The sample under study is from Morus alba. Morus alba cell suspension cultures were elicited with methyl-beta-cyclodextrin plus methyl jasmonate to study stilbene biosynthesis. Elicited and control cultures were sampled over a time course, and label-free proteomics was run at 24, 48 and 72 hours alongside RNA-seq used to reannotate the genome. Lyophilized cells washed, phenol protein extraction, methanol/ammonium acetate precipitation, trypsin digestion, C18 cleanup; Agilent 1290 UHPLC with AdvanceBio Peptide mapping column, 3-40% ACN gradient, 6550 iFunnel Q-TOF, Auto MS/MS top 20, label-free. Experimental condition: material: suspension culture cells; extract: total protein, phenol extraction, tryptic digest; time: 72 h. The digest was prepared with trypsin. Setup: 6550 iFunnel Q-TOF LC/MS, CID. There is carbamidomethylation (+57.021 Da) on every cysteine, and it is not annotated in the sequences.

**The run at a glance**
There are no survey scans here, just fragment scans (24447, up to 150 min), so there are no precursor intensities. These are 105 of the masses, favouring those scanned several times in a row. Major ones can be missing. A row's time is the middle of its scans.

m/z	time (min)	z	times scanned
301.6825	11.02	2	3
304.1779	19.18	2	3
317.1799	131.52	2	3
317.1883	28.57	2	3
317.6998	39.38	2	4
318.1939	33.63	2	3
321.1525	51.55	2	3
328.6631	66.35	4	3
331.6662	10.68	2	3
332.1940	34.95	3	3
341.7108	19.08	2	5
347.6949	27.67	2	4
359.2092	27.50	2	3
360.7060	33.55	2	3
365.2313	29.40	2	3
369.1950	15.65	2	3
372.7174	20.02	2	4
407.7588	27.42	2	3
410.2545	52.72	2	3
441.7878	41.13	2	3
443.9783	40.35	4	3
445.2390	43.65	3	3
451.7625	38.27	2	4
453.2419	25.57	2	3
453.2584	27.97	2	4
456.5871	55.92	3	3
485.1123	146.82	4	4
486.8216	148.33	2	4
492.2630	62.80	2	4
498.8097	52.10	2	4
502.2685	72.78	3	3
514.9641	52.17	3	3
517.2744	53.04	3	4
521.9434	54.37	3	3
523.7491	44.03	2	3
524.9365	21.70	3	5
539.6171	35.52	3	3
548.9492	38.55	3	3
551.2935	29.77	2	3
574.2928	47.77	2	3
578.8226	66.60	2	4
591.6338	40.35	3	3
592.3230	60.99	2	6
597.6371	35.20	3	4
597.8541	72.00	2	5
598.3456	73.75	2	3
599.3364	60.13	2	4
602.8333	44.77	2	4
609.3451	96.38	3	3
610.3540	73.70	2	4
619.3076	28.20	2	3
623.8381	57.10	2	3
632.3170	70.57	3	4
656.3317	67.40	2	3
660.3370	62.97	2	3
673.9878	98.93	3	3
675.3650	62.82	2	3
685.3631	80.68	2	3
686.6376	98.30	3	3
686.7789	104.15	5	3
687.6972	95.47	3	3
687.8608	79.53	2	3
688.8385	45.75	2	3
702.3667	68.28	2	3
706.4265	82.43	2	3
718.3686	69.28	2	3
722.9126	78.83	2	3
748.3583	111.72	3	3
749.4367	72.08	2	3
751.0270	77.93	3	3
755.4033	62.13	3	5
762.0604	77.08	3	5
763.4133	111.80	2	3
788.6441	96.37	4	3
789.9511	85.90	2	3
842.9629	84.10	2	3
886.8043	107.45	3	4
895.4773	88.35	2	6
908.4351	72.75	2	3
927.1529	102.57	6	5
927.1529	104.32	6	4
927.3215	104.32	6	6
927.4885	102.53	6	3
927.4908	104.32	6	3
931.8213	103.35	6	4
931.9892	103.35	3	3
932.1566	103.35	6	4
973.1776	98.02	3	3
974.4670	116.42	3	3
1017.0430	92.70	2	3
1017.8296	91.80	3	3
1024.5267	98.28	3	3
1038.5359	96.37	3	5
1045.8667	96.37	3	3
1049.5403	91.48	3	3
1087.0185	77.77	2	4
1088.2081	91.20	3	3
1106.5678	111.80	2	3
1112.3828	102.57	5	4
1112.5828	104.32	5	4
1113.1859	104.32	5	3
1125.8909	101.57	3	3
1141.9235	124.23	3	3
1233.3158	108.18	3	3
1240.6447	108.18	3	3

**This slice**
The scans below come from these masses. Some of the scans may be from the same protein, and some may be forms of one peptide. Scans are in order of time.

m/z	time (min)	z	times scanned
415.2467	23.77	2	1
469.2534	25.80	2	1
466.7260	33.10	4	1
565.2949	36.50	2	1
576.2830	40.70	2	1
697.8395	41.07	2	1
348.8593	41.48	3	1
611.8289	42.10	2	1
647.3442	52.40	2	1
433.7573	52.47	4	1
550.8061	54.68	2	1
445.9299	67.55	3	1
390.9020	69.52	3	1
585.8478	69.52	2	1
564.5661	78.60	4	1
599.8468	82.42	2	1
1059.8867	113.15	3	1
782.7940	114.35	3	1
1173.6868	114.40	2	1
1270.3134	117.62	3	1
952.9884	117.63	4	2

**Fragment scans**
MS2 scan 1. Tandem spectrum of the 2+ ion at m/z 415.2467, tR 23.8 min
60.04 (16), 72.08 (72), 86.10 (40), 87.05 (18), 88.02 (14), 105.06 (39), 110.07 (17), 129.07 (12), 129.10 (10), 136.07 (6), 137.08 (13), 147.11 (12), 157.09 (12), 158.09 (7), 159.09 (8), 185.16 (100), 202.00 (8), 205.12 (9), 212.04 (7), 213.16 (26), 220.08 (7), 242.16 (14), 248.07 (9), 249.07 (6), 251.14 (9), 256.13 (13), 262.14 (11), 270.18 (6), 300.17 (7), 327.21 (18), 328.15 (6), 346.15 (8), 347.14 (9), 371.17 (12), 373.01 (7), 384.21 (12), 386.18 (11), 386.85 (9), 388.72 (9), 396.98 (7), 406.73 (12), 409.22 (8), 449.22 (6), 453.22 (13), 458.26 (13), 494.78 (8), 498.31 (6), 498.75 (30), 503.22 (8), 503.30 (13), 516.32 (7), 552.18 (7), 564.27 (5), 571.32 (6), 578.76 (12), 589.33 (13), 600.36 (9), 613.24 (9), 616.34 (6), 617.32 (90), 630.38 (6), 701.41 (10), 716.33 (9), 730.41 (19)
Likeliest peptide: VLNLQDK
Probability: 90%
Not ruled out: none found
Source protein: Heat shock 70 kDa protein 17 (L484_017703, W9SM97, Morus notabilis)
Assigned peaks:
72.08,imm V
86.10,imm L/I
129.10,y1-H2O
147.11,y1
185.16,a2
213.16,b2
262.14,y2
406.73,precursor-NH3^2+
617.32,y5
730.41,y6

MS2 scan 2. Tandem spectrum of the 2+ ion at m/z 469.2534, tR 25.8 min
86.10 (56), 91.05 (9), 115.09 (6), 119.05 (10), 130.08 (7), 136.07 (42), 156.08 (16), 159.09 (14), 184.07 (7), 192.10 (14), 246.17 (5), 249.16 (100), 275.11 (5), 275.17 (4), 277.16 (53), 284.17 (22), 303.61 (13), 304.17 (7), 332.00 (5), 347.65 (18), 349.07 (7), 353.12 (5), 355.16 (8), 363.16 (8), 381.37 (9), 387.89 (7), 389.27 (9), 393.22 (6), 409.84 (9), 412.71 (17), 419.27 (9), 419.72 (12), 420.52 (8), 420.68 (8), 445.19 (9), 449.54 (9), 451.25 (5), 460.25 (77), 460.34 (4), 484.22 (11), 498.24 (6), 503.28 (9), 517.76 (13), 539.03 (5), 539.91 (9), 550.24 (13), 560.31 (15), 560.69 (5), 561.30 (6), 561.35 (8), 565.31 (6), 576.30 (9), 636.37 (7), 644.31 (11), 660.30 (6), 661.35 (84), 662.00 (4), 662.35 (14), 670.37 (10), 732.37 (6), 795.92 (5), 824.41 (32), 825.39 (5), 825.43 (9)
Likeliest peptide: LYTGDLQK
Probability: 90%
Not ruled out: IYTGDLQK (10%)
Source protein: allene-oxide cyclase (L484_008669, W9SBB1, Morus notabilis)
Assigned peaks, assuming the first:
86.10,imm L/I
136.07,imm Y
249.16,a2
275.17,y2
277.16,b2
412.71,y7^2+
460.25,precursor-H2O^2+
503.28,y4
550.24,b5
560.31,y5
644.31,y6-NH3
661.35,y6
824.41,y7

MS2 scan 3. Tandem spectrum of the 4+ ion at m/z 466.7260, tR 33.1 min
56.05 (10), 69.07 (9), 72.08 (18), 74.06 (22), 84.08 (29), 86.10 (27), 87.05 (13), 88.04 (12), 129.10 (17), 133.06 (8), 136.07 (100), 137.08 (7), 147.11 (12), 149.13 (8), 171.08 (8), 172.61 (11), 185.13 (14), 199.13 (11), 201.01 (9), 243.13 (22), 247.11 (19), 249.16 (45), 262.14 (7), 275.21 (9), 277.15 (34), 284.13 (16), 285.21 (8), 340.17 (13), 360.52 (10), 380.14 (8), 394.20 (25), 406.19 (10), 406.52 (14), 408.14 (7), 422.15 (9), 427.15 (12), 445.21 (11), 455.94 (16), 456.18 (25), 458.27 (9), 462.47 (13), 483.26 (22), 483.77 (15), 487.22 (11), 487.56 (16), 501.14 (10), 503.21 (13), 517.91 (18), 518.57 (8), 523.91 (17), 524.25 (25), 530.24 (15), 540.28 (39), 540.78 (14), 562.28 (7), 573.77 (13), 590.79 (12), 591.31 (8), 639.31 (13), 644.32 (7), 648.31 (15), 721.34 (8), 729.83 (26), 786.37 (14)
Likeliest peptide: YIEYDTNFREEEKK
Probability: 99%
Not ruled out: none found
Source protein: peptidylprolyl isomerase (L484_015821, W9RDP0, Morus notabilis)
Assigned peaks:
84.08,imm K-NH3
86.10,imm L/I
87.05,imm N
88.04,imm D
136.07,imm Y
137.08,imm Y 13C
243.13,internal IE
249.16,a2
275.21,y2
277.15,b2
360.52,y8^3+
380.14,internal YDT
394.20,y9^3+
406.19,b3
408.14,internal EYD
462.47,precursor-NH3^4+
483.26,y7^2+
540.28,y8^2+
590.79,y9^2+
639.31,y10-H2O^2+
644.32,y5-H2O
648.31,y10^2+
721.34,y11-NH3^2+
729.83,y11^2+

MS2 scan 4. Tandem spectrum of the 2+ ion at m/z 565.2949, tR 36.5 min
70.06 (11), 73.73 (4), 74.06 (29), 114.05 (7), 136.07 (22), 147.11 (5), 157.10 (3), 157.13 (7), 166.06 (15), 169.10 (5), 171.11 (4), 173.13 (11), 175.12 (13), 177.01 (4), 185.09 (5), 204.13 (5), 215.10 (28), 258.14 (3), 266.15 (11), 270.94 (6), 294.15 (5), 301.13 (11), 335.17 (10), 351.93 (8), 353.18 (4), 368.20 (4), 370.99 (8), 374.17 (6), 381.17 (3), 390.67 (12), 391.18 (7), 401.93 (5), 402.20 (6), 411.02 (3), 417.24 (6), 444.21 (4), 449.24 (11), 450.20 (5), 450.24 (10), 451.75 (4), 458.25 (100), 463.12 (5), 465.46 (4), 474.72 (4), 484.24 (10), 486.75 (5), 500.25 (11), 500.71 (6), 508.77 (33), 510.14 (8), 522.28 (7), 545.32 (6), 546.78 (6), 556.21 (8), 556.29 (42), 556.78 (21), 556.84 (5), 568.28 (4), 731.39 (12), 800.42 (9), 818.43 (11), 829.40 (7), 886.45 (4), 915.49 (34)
Likeliest peptide: [+42.0106]-ATPSSVQEIR
Probability: 95%
Not ruled out: none found
Source protein: a variant or close relative of Chalcone synthase 4 (CHS4, A0A1B2LQS3, Morus notabilis)
Assigned peaks:
70.06,imm P
114.05,b1
175.12,y1
215.10,b2
294.15,b3-H2O
381.17,b4-H2O
402.20,internal SSVQ
417.24,y3
444.21,internal SVQE
449.24,y8-H2O^2+
458.25,y8^2+
508.77,y9^2+
556.29,precursor-H2O^2+
556.78,precursor-NH3^2+
731.39,y6
800.42,y7-H2O
818.43,y7
915.49,y8

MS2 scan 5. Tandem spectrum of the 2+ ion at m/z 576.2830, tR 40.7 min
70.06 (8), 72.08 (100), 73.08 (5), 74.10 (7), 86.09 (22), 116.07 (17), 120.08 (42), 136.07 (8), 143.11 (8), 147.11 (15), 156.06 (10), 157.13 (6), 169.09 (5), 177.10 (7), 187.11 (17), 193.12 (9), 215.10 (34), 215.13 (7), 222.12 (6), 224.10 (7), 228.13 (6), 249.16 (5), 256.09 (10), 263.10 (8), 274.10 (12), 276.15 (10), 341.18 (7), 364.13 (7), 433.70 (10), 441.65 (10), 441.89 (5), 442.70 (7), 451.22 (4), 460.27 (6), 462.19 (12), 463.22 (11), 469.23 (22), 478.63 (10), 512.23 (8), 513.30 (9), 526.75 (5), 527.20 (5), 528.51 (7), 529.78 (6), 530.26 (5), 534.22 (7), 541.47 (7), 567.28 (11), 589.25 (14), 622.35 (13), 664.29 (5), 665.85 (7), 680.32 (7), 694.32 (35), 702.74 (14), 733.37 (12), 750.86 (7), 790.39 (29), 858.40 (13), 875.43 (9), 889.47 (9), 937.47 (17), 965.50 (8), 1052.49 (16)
Likeliest peptide: VDFGDSAALEK
Probability: 99%
Not ruled out: none found
Source protein: Ornithine aminotransferase (L484_005329, W9RH73, Morus notabilis)
Assigned peaks:
72.08,imm V
86.09,imm L/I
120.08,imm F
147.11,y1
187.11,a2
215.10,b2
274.10,internal DSA
276.15,y2
460.27,y4
469.23,y9^2+
513.30,y5-H2O
526.75,y10^2+
534.22,b5
567.28,precursor-H2O^2+
733.37,y7
790.39,y8
858.40,b9-H2O
937.47,y9
1052.49,y10

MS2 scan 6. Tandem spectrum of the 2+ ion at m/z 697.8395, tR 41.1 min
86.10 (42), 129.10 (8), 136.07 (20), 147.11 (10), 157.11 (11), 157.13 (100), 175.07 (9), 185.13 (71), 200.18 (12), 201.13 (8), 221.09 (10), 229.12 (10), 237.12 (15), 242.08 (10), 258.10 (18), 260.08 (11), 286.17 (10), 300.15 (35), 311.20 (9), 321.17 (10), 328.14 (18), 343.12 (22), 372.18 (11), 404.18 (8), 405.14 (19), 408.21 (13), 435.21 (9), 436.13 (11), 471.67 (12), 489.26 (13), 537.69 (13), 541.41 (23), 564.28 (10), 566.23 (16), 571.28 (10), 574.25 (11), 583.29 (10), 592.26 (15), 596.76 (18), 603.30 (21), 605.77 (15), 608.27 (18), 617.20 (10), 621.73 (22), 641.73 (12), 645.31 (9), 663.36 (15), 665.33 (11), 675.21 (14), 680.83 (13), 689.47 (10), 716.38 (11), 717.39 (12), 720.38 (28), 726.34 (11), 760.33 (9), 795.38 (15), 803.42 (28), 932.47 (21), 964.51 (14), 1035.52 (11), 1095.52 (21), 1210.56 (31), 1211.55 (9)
Likeliest peptide: ALDYESINENVK
Probability: 90%
Not ruled out: none found
Source protein: Glutamate--glyoxylate aminotransferase 2 (L484_027698, W9RCI8, Morus notabilis)
Assigned peaks:
86.10,imm L/I
147.11,y1
157.13,a2
185.13,b2
300.15,b3
574.25,b5-H2O
592.26,b5
603.30,y5
605.77,y10^2+
803.42,y7
932.47,y8
1095.52,y9
1210.56,y10

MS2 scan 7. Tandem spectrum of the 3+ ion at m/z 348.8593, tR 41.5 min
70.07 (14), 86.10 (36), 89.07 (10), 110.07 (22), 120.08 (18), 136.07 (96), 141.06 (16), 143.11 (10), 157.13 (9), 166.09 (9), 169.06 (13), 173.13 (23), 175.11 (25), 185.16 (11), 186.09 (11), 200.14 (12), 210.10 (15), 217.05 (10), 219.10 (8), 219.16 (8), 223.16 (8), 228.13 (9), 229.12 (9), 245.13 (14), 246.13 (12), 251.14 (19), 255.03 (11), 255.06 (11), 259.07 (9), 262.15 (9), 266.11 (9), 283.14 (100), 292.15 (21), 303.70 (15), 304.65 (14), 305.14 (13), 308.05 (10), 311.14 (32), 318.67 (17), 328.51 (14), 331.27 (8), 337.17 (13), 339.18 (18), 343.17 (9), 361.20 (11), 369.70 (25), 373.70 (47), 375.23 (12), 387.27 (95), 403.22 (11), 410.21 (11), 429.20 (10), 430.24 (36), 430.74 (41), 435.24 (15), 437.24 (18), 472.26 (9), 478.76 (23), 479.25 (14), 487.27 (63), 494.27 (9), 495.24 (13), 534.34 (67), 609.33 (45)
Likeliest peptide: ANLHFSLSR
Probability: 99%
Not ruled out: none found
Source protein: Heat shock 70 kDa protein 17 (L484_017703, W9SM97, Morus notabilis)
Assigned peaks:
86.10,imm L/I
110.07,imm H
120.08,imm F
169.06,b2-NH3
186.09,b2
210.10,b4-NH3^2+
262.15,y2
283.14,b5-H2O^2+
373.70,y6^2+
375.23,y3
430.24,y7^2+
487.27,y8^2+
609.33,y5

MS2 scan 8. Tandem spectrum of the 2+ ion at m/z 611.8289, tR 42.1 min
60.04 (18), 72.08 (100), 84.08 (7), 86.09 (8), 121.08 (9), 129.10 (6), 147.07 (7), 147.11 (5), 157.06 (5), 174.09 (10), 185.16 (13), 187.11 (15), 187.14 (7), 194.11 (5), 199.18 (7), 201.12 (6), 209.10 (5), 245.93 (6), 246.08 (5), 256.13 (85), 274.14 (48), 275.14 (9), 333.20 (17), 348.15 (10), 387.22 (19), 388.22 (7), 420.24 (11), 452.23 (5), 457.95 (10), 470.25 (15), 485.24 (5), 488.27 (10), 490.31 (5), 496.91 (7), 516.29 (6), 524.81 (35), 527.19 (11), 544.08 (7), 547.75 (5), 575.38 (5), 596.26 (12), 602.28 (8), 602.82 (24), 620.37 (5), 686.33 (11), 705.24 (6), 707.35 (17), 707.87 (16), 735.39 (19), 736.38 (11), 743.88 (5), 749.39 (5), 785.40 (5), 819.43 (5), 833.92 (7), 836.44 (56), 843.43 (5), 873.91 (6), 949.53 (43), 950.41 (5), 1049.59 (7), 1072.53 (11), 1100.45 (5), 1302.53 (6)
Likeliest peptide: SSVLTDTVSSVK
Probability: 99%
Not ruled out: none found
Source protein: Phospholipase-like protein (L484_008367, W9SLU2, Morus notabilis)
Assigned peaks:
60.04,a1
72.08,imm V
147.07,a2
147.11,y1
157.06,b2-H2O
187.11,internal SV
256.13,b3-H2O
274.14,b3
387.22,b4
420.24,y4
470.25,b5-H2O
488.27,b5
516.29,y10-NH3^2+
524.81,y10^2+
602.82,precursor-H2O^2+
620.37,y6
686.33,b7-H2O
735.39,y7
785.40,b8-H2O
836.44,y8
949.53,y9

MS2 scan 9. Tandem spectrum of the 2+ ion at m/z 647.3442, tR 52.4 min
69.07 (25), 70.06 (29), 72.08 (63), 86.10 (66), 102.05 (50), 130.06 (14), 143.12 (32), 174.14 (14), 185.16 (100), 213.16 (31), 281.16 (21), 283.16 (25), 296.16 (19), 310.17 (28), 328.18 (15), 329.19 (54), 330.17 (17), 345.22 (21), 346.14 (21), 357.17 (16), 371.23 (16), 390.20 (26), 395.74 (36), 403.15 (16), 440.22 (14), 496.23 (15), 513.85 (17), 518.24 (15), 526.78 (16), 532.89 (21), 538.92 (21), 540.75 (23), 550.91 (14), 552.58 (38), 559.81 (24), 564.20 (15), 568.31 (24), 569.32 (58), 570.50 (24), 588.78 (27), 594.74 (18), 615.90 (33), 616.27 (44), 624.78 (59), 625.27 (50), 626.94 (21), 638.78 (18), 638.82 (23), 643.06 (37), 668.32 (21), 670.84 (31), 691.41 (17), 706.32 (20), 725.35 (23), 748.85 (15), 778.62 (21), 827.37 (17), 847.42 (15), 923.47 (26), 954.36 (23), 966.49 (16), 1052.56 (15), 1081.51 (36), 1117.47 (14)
Likeliest peptide: LVDQLGDAFSTK
Probability: 80%
Not ruled out: anything else (20%)
Source protein: Xylulose kinase (L484_025515, W9RWY8, Morus notabilis), if the peptide is right
Assigned peaks:
72.08,imm V
86.10,imm L/I
185.16,a2
213.16,b2
328.18,b3
569.32,b5
638.82,precursor-NH3^2+
668.32,y6
725.35,y7
966.49,y9
1081.51,y10

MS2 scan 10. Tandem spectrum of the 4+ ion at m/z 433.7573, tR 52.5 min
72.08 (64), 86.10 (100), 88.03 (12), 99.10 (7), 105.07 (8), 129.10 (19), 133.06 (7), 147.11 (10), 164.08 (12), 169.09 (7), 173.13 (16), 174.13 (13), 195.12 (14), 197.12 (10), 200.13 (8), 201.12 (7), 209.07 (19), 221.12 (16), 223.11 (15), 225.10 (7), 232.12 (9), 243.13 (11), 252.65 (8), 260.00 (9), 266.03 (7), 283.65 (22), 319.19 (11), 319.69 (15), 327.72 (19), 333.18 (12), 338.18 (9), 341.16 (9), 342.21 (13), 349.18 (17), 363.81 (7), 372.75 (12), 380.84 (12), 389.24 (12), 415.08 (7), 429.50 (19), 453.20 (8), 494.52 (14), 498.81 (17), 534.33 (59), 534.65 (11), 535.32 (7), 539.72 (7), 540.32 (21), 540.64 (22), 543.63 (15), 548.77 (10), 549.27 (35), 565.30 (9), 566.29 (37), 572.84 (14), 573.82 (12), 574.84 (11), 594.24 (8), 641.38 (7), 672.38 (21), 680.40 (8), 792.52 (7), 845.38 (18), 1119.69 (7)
Likeliest peptide: LSHLDVAGRPVVVLEK
Probability: 99%
Not ruled out: none found
Source protein: Dolichyl-diphosphooligosaccharide--protein glycosyltransferase subunit 1 (L484_024822, W9QWG2, Morus notabilis)
Assigned peaks:
72.08,imm V
86.10,imm L/I
147.11,y1
173.13,a2
195.12,y3^2+
201.12,b2
243.13,internal LE
283.65,b5^2+
333.18,b6^2+
338.18,b3
389.24,y3
429.50,precursor-NH3^4+
498.81,y9^2+
534.33,y10^2+
540.32,y15^3+
566.29,b5
641.38,y12^2+
672.38,b13^2+

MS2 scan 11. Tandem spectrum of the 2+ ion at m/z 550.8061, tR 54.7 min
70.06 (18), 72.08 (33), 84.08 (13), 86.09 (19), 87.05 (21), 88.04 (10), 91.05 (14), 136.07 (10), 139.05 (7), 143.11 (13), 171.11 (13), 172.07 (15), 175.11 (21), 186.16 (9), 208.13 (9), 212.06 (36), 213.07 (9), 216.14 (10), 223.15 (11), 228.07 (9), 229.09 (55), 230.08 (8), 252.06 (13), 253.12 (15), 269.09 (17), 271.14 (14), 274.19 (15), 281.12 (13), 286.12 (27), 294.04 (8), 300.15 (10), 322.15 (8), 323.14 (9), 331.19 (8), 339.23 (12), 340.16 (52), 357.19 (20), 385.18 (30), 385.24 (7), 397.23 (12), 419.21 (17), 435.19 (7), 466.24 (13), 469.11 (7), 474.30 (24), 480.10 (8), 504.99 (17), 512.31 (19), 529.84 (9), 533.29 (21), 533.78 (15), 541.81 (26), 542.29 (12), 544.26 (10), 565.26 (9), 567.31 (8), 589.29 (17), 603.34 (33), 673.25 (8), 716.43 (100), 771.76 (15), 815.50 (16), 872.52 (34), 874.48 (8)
Likeliest peptide: NNGVLESLVR
Probability: 99%
Not ruled out: none found
Source protein: DJ-1/PfpI domain-containing protein (L484_018673, W9S9W0, Morus notabilis)
Assigned peaks:
72.08,imm V
86.09,imm L/I
172.07,internal NG
212.06,b2-NH3
229.09,b2
269.09,b3-NH3
271.14,internal NGV
274.19,y2
286.12,b3
357.19,a4
385.18,b4
474.30,y4
541.81,precursor-H2O^2+
542.29,precursor-NH3^2+
603.34,y5
716.43,y6
815.50,y7
872.52,y8

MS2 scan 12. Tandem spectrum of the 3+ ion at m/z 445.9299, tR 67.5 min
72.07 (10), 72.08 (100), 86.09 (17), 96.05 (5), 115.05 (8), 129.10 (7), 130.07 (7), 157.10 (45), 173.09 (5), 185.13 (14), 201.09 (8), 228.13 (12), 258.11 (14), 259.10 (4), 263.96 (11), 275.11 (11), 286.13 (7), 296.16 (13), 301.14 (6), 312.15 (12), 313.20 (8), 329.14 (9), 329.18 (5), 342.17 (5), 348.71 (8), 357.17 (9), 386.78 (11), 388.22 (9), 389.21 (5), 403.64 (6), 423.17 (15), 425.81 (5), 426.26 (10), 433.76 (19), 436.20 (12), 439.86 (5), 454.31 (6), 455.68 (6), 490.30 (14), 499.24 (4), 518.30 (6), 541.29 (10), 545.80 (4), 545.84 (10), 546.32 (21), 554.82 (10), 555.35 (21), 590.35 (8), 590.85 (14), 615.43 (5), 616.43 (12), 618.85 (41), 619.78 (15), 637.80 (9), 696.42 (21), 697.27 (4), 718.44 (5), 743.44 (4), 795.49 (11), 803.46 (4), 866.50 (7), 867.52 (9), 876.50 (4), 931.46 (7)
Likeliest peptide: VGAEIAVALSHLR
Probability: 99%
Not ruled out: none found
Source protein: Pseudouridine-5'-phosphate glycosidase (L484_001392, W9SEU4, Morus notabilis)
Assigned peaks:
72.08,imm V
86.09,imm L/I
129.10,a2
157.10,b2
173.09,internal AE-CO
201.09,internal AE
313.20,y5^2+
329.18,a4
348.71,y6^2+
357.17,b4
433.76,y8^2+
490.30,y9^2+
541.29,b6
546.32,y10-NH3^2+
554.82,y10^2+
590.35,y11^2+
618.85,y12^2+
696.42,y6
795.49,y7
866.50,y8

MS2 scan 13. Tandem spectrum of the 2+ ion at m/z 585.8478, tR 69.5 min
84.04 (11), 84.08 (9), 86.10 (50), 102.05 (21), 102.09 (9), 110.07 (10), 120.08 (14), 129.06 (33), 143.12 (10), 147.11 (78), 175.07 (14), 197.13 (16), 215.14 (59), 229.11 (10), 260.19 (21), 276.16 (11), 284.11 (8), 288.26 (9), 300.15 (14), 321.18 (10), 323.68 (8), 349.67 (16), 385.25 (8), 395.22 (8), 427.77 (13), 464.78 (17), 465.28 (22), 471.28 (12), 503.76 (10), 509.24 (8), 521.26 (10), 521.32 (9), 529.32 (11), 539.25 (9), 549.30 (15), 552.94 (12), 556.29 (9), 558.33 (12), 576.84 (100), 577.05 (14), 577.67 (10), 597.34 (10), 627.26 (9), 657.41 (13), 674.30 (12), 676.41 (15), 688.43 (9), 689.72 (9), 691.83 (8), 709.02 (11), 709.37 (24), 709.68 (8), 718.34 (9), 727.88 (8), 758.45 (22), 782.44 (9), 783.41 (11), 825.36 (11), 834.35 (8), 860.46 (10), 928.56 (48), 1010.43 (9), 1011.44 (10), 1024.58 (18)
Likeliest peptide: EIGLTFHLLK
Probability: 99%
Not ruled out: none found
Source protein: Chalcone synthase 4 (CHS4, A0A1B2LQS3, Morus notabilis)
Assigned peaks:
84.04,imm E-H2O
86.10,imm L/I
110.07,imm H
147.11,y1
215.14,a2
260.19,y2
300.15,b3
395.22,b4-H2O
464.78,y8^2+
521.32,y9^2+
576.84,precursor-H2O^2+
657.41,y5
758.45,y6
928.56,y8
1024.58,b9

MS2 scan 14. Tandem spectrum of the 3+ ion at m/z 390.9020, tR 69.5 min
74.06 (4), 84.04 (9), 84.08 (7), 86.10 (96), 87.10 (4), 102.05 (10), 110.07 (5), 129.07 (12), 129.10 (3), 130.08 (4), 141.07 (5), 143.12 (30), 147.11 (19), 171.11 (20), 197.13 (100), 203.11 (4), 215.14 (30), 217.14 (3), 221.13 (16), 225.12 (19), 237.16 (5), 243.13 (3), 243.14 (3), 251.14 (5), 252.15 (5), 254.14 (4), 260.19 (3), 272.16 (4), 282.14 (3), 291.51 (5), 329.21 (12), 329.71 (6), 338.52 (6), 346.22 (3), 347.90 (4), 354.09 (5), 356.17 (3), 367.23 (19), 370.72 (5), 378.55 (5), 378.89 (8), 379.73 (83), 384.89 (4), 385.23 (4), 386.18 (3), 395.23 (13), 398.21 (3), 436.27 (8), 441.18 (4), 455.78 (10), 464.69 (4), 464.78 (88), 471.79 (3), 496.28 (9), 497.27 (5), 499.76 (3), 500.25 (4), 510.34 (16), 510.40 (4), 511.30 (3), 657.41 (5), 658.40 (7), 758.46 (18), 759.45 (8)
The same neutral mass as scan 13, in a different charge state and at about the same time. The peaks in common include that scan's y1, y2, y5, y6 and y8^2+.
Likeliest peptide: EIGLTFHLLK
Probability: 99%
Not ruled out: none found
Source protein: Chalcone synthase 4 (CHS4, A0A1B2LQS3, Morus notabilis)
Assigned peaks:
84.04,imm E-H2O
84.08,imm K-NH3
86.10,imm L/I
87.10,imm L/I 13C
102.05,a1
110.07,imm H
129.10,y1-H2O
130.08,y1-NH3
143.12,internal IG-CO
147.11,y1
171.11,internal IG
215.14,a2
225.12,b2-H2O
243.13,b2
260.19,y2
272.16,a3
282.14,b3-H2O
329.21,y5^2+
370.72,y6-H2O^2+
379.73,y6^2+
384.89,precursor-H2O^3+
385.23,precursor-NH3^3+
386.18,internal TFH
395.23,b4-H2O
436.27,y7^2+
455.78,y8-H2O^2+
464.78,y8^2+
496.28,b5-H2O
510.34,y4
511.30,internal FHLL
657.41,y5
758.46,y6

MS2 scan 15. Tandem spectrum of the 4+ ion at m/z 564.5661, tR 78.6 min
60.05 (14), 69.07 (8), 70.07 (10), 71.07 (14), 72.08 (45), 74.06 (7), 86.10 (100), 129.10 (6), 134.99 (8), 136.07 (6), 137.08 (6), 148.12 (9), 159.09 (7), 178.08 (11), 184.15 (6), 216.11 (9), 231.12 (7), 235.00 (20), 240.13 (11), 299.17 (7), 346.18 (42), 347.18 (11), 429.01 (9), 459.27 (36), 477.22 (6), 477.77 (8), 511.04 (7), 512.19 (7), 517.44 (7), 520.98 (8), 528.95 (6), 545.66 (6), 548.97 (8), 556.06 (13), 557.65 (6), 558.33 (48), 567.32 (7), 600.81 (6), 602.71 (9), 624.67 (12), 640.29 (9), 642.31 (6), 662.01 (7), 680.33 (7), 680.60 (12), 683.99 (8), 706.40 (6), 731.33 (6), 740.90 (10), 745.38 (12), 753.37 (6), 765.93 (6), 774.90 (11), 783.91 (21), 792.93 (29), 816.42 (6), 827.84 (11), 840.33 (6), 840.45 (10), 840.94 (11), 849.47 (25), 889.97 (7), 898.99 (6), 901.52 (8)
Likeliest peptide: EKICEAIDKIPLSSLVIGNR
Probability: 90%
Not ruled out: none found
Source protein: MaUSP1-like protein (A0A9E8MGS8, Morus alba)
Assigned peaks:
70.07,imm P
72.08,imm V
86.10,imm L/I
240.13,b2-H2O
346.18,y3
459.27,y4
528.95,b14^3+
558.33,y5
600.81,b10^2+
731.33,b6
740.90,b13-NH3^2+
783.91,b14-H2O^2+
792.93,b14^2+
840.45,b15-H2O^2+
840.94,b15-NH3^2+
849.47,b15^2+
898.99,b16^2+

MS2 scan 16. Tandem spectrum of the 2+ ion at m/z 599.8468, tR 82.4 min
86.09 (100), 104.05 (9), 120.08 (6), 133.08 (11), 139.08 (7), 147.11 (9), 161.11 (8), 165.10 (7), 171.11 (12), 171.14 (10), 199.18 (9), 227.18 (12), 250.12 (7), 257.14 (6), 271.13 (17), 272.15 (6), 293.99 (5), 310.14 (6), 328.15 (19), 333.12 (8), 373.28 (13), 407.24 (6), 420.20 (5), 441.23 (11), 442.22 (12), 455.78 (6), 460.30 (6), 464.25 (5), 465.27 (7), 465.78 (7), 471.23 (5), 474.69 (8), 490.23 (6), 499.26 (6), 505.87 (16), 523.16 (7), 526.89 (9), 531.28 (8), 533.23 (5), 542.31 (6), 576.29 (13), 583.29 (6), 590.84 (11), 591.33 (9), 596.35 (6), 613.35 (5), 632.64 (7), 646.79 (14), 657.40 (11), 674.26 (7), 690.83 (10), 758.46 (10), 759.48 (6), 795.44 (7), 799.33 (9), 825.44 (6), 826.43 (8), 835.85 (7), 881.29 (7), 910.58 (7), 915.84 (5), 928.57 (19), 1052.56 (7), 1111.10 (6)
Relative to scan 14, the neutral mass is about 27.99 Da heavier. The peaks in common include that scan's y1, y5 and y6. Moved by the same mass: that scan's b2 to 271.13.
Likeliest peptide: [+27.9949]-EIGLTFHLLK
Probability: 85%
Not ruled out: anything else (15%)
Source protein: Chalcone synthase 4 (CHS4, A0A1B2LQS3, Morus notabilis)
Assigned peaks:
86.09,imm L/I
120.08,imm F
147.11,y1
227.18,internal LL
271.13,b2
310.14,b3-H2O
328.15,b3
373.28,y3
441.23,b4
455.78,y8-H2O^2+
590.84,precursor-H2O^2+
591.33,precursor-NH3^2+
657.40,y5
758.46,y6
928.57,y8
1052.56,b9

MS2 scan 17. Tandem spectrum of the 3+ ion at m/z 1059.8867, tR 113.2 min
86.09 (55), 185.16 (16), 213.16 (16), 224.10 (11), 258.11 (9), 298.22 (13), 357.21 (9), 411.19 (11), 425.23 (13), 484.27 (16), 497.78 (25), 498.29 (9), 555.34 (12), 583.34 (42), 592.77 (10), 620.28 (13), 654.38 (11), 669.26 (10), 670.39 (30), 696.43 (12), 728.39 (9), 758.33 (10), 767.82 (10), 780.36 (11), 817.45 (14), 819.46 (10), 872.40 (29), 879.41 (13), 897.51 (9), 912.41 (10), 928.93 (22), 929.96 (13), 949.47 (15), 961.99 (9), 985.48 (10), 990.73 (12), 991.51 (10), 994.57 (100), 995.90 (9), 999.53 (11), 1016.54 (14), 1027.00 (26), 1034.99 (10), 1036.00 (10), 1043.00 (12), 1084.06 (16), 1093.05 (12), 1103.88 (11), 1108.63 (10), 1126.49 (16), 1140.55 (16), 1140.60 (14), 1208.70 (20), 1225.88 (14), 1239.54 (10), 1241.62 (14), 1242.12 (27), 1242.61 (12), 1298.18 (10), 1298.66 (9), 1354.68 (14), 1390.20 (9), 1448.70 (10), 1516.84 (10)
Likeliest peptide: IVADALISDCSQSVFDLITLPGGIPGAANLK with a sodium ion in place of a proton (+21.982 Da) (unlocalised)
Probability: 40%
Not ruled out: anything else (60%)
Source protein: DJ-1/PfpI domain-containing protein (L484_018673, W9S9W0, Morus notabilis), if the peptide is right
Assigned peaks:
86.09,imm L/I
185.16,a2
213.16,b2
258.11,internal ADA
357.21,y3-NH3
497.78,y11^2+
583.34,b6
670.39,y7
696.43,b7
897.51,y10
994.57,y11
1140.60,y22^2+
1208.70,y13
1241.62,y24^2+
1242.12,y24^2+ 13C
1298.18,y25^2+
1354.68,y26^2+
1390.20,y27^2+

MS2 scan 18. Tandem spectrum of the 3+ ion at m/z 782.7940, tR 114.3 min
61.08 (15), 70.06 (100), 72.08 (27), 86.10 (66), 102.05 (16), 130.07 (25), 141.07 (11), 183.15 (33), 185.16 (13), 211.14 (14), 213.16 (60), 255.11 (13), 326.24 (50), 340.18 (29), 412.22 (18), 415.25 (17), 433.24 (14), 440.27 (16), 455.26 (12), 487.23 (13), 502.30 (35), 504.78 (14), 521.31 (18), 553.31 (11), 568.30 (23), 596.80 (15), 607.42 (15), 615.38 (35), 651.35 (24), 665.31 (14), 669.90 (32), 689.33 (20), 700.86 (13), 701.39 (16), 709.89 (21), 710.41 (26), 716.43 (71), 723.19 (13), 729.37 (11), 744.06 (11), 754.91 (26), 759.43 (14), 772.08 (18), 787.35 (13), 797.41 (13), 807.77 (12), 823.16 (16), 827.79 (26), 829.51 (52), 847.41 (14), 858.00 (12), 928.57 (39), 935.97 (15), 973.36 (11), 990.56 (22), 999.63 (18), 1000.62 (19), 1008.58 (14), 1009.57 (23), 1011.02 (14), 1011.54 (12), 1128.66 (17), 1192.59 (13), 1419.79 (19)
Likeliest peptide: VLLPIANGTEPIEAVITIDVLR
Probability: 99%
Not ruled out: none found
Source protein: DJ-1/PfpI domain-containing protein (L484_018673, W9S9W0, Morus notabilis)
Assigned peaks:
70.06,imm P
72.08,imm V
86.10,imm L/I
102.05,imm E
183.15,internal LP-CO
185.16,a2
211.14,internal LP
213.16,b2
326.24,b3
502.30,y4
607.42,b6
615.38,y5
669.90,y12^2+
716.43,y6
829.51,y7
928.57,y8
990.56,b10-H2O
999.63,y9
1000.62,y9 13C
1008.58,b10
1128.66,y10

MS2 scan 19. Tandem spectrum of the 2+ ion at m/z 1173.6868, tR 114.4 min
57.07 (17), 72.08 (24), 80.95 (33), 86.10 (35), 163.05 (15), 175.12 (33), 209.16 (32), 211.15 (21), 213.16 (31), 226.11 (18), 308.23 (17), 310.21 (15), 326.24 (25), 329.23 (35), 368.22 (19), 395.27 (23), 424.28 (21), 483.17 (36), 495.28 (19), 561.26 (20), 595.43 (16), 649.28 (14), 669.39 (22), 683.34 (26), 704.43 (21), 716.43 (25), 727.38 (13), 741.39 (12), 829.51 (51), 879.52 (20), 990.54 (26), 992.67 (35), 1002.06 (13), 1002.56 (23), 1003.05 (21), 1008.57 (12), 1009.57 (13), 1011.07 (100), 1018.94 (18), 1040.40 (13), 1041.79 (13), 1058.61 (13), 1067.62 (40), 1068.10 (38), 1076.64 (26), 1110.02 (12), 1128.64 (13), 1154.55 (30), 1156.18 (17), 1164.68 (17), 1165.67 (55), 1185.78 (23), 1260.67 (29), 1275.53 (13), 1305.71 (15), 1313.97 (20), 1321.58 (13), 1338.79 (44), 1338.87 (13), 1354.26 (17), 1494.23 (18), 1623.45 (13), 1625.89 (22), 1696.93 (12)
Same neutral mass as scan 18, in a different charge state and at about the same time. Recurring here: that scan's b2, b3, b10, y6, y7 and y10.
Likeliest peptide: VLLPIANGTEPIEAVITIDVLR
Probability: 90%
Not ruled out: none found
Source protein: DJ-1/PfpI domain-containing protein (L484_018673, W9S9W0, Morus notabilis)
Assigned peaks:
72.08,imm V
86.10,imm L/I
175.12,y1
213.16,b2
308.23,b3-H2O
326.24,b3
395.27,internal LPIA
704.43,b7-NH3
716.43,y6
829.51,y7
879.52,b9
990.54,b10-H2O
1002.06,y19-H2O^2+
1002.56,y19-NH3^2+
1008.57,b10
1009.57,b10 13C
1011.07,y19^2+
1058.61,y20-H2O^2+
1067.62,y20^2+
1128.64,y10
1164.68,precursor-H2O^2+
1338.79,y12
1625.89,y15

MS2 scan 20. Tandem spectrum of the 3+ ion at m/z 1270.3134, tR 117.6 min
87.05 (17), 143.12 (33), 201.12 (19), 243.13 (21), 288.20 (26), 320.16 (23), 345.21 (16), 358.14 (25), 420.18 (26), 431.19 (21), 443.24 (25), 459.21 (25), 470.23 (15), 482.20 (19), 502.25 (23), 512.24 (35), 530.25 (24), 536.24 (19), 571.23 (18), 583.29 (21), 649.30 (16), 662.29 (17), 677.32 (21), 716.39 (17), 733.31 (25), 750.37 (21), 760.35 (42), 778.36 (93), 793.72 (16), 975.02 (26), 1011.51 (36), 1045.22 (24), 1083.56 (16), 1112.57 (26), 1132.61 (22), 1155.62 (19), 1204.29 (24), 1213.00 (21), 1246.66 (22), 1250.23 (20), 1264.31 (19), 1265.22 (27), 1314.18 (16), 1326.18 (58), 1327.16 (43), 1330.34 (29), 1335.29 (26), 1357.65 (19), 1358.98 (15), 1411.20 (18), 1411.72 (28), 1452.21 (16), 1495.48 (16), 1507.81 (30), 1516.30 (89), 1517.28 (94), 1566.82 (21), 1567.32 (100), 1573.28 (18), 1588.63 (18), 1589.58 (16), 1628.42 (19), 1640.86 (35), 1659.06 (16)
Likeliest peptide: SLEEAFTPIGISDWNSIFWIAHPGGPAILDQVEAK
Probability: 90%
Not ruled out: none found
Source protein: Chalcone synthase 4 (CHS4, A0A1B2LQS3, Morus notabilis)
Assigned peaks:
87.05,imm N
201.12,b2
320.16,internal AFT
459.21,b4
512.24,b5-H2O
530.25,b5
677.32,b6
716.39,y14^2+
760.35,b7-H2O
778.36,b7
975.02,y18^2+
1264.31,precursor-H2O^3+
1326.18,y24^2+
1411.20,y26^2+
1507.81,y28-NH3^2+
1516.30,y28^2+
1566.82,y29^2+

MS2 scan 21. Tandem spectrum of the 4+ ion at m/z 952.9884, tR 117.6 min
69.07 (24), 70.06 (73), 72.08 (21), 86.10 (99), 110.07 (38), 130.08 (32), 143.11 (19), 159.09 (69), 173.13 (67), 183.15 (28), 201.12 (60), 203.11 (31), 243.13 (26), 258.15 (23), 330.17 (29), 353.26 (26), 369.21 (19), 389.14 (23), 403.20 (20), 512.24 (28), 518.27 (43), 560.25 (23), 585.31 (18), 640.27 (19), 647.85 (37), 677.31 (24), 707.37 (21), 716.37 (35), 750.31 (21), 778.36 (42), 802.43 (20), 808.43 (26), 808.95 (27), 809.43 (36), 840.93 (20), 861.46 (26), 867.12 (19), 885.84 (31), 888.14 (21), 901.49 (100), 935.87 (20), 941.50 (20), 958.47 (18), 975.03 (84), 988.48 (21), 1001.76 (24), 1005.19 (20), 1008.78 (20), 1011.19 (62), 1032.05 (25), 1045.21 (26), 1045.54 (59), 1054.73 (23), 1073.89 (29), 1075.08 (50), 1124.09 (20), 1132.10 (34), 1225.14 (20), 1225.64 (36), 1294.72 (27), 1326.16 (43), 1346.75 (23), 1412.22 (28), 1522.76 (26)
The same neutral mass as scan 20, in a different charge state and at about the same time. The peaks in common include scan 20's b2, b6, b7, y18^2+ and y24^2+.
Likeliest peptide: SLEEAFTPIGISDWNSIFWIAHPGGPAILDQVEAK
Probability: 90%
Not ruled out: none found
Source protein: Chalcone synthase 4 (CHS4, A0A1B2LQS3, Morus notabilis)
Assigned peaks:
70.06,imm P
72.08,imm V
86.10,imm L/I
110.07,imm H
159.09,imm W
173.13,a2
201.12,b2
243.13,internal LE
258.15,internal GIS
330.17,b3
369.21,internal TPIG
512.24,b5-H2O
647.85,y13^2+
677.31,b6
707.37,y14-H2O^2+
716.37,y14^2+
778.36,b7
802.43,y7
901.49,y17^2+
975.03,y18^2+
988.48,b9
1011.19,y28^3+
1045.54,b10
1075.08,y20^2+
1132.10,y21^2+
1225.14,y22^2+
1225.64,y22^2+ 13C
1294.72,y13
1326.16,y24^2+
1412.22,b26^2+

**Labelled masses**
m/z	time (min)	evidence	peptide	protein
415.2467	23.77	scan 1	VLNLQDK	Heat shock 70 kDa protein 17 (W9SM97)
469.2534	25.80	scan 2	LYTGDLQK	allene-oxide cyclase (W9SBB1)
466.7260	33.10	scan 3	YIEYDTNFREEEKK	peptidylprolyl isomerase (W9RDP0)
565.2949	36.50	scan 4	[+42.0106]-ATPSSVQEIR	a variant or close relative of CHS4
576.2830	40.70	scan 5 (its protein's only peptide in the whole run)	VDFGDSAALEK	Ornithine aminotransferase (W9RH73) (rests on one peptide)
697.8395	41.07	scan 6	ALDYESINENVK	Glutamate--glyoxylate aminotransferase 2 (W9RCI8)
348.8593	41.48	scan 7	ANLHFSLSR	Heat shock 70 kDa protein 17 (W9SM97)
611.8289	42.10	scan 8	SSVLTDTVSSVK	Phospholipase-like protein (W9SLU2)
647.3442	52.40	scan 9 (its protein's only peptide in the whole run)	LVDQLGDAFSTK (uncertain)	Xylulose kinase (W9RWY8), if the peptide is right (rests on one peptide)
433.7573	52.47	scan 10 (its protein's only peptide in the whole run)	LSHLDVAGRPVVVLEK	Dolichyl-diphosphooligosaccharide--protein glycosyltransferase subunit 1 (W9QWG2) (rests on one peptide)
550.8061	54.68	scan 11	NNGVLESLVR	DJ-1/PfpI domain-containing protein (W9S9W0)
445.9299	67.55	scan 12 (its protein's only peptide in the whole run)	VGAEIAVALSHLR	Pseudouridine-5'-phosphate glycosidase (W9SEU4) (rests on one peptide)
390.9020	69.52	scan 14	EIGLTFHLLK	CHS4
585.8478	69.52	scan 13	EIGLTFHLLK	CHS4
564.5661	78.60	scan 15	EKICEAIDKIPLSSLVIGNR	MaUSP1-like protein (A0A9E8MGS8)
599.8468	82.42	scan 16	[+27.9949]-EIGLTFHLLK	CHS4
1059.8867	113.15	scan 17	IVADALISDCSQSVFDLITLPGGIPGAANLK, carrying a sodium ion in place of a proton (+21.982 Da) at an undetermined site (only a guess)	DJ-1/PfpI domain-containing protein (W9S9W0), if the peptide is right
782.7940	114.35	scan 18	VLLPIANGTEPIEAVITIDVLR	DJ-1/PfpI domain-containing protein (W9S9W0)
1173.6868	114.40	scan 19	VLLPIANGTEPIEAVITIDVLR	DJ-1/PfpI domain-containing protein (W9S9W0)
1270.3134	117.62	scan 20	SLEEAFTPIGISDWNSIFWIAHPGGPAILDQVEAK	CHS4
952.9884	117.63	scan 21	SLEEAFTPIGISDWNSIFWIAHPGGPAILDQVEAK	CHS4

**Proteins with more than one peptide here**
- Scans 1 and 7: 2 peptides of Heat shock 70 kDa protein 17 (L484_017703, W9SM97, Morus notabilis). These scans cover residues 524-532 and 801-807 of its 878 residues.
- Scans 4, 13, 14, 16, 20 and 21: 3 peptides of Chalcone synthase 4 (CHS4, A0A1B2LQS3, Morus notabilis) or of its close relatives.
- Scans 11, 18 and 19: 2 peptides of DJ-1/PfpI domain-containing protein (L484_018673, W9S9W0, Morus notabilis). These scans cover residues 8-29 and 85-94 of its 395 residues. Scan 17 may belong here too.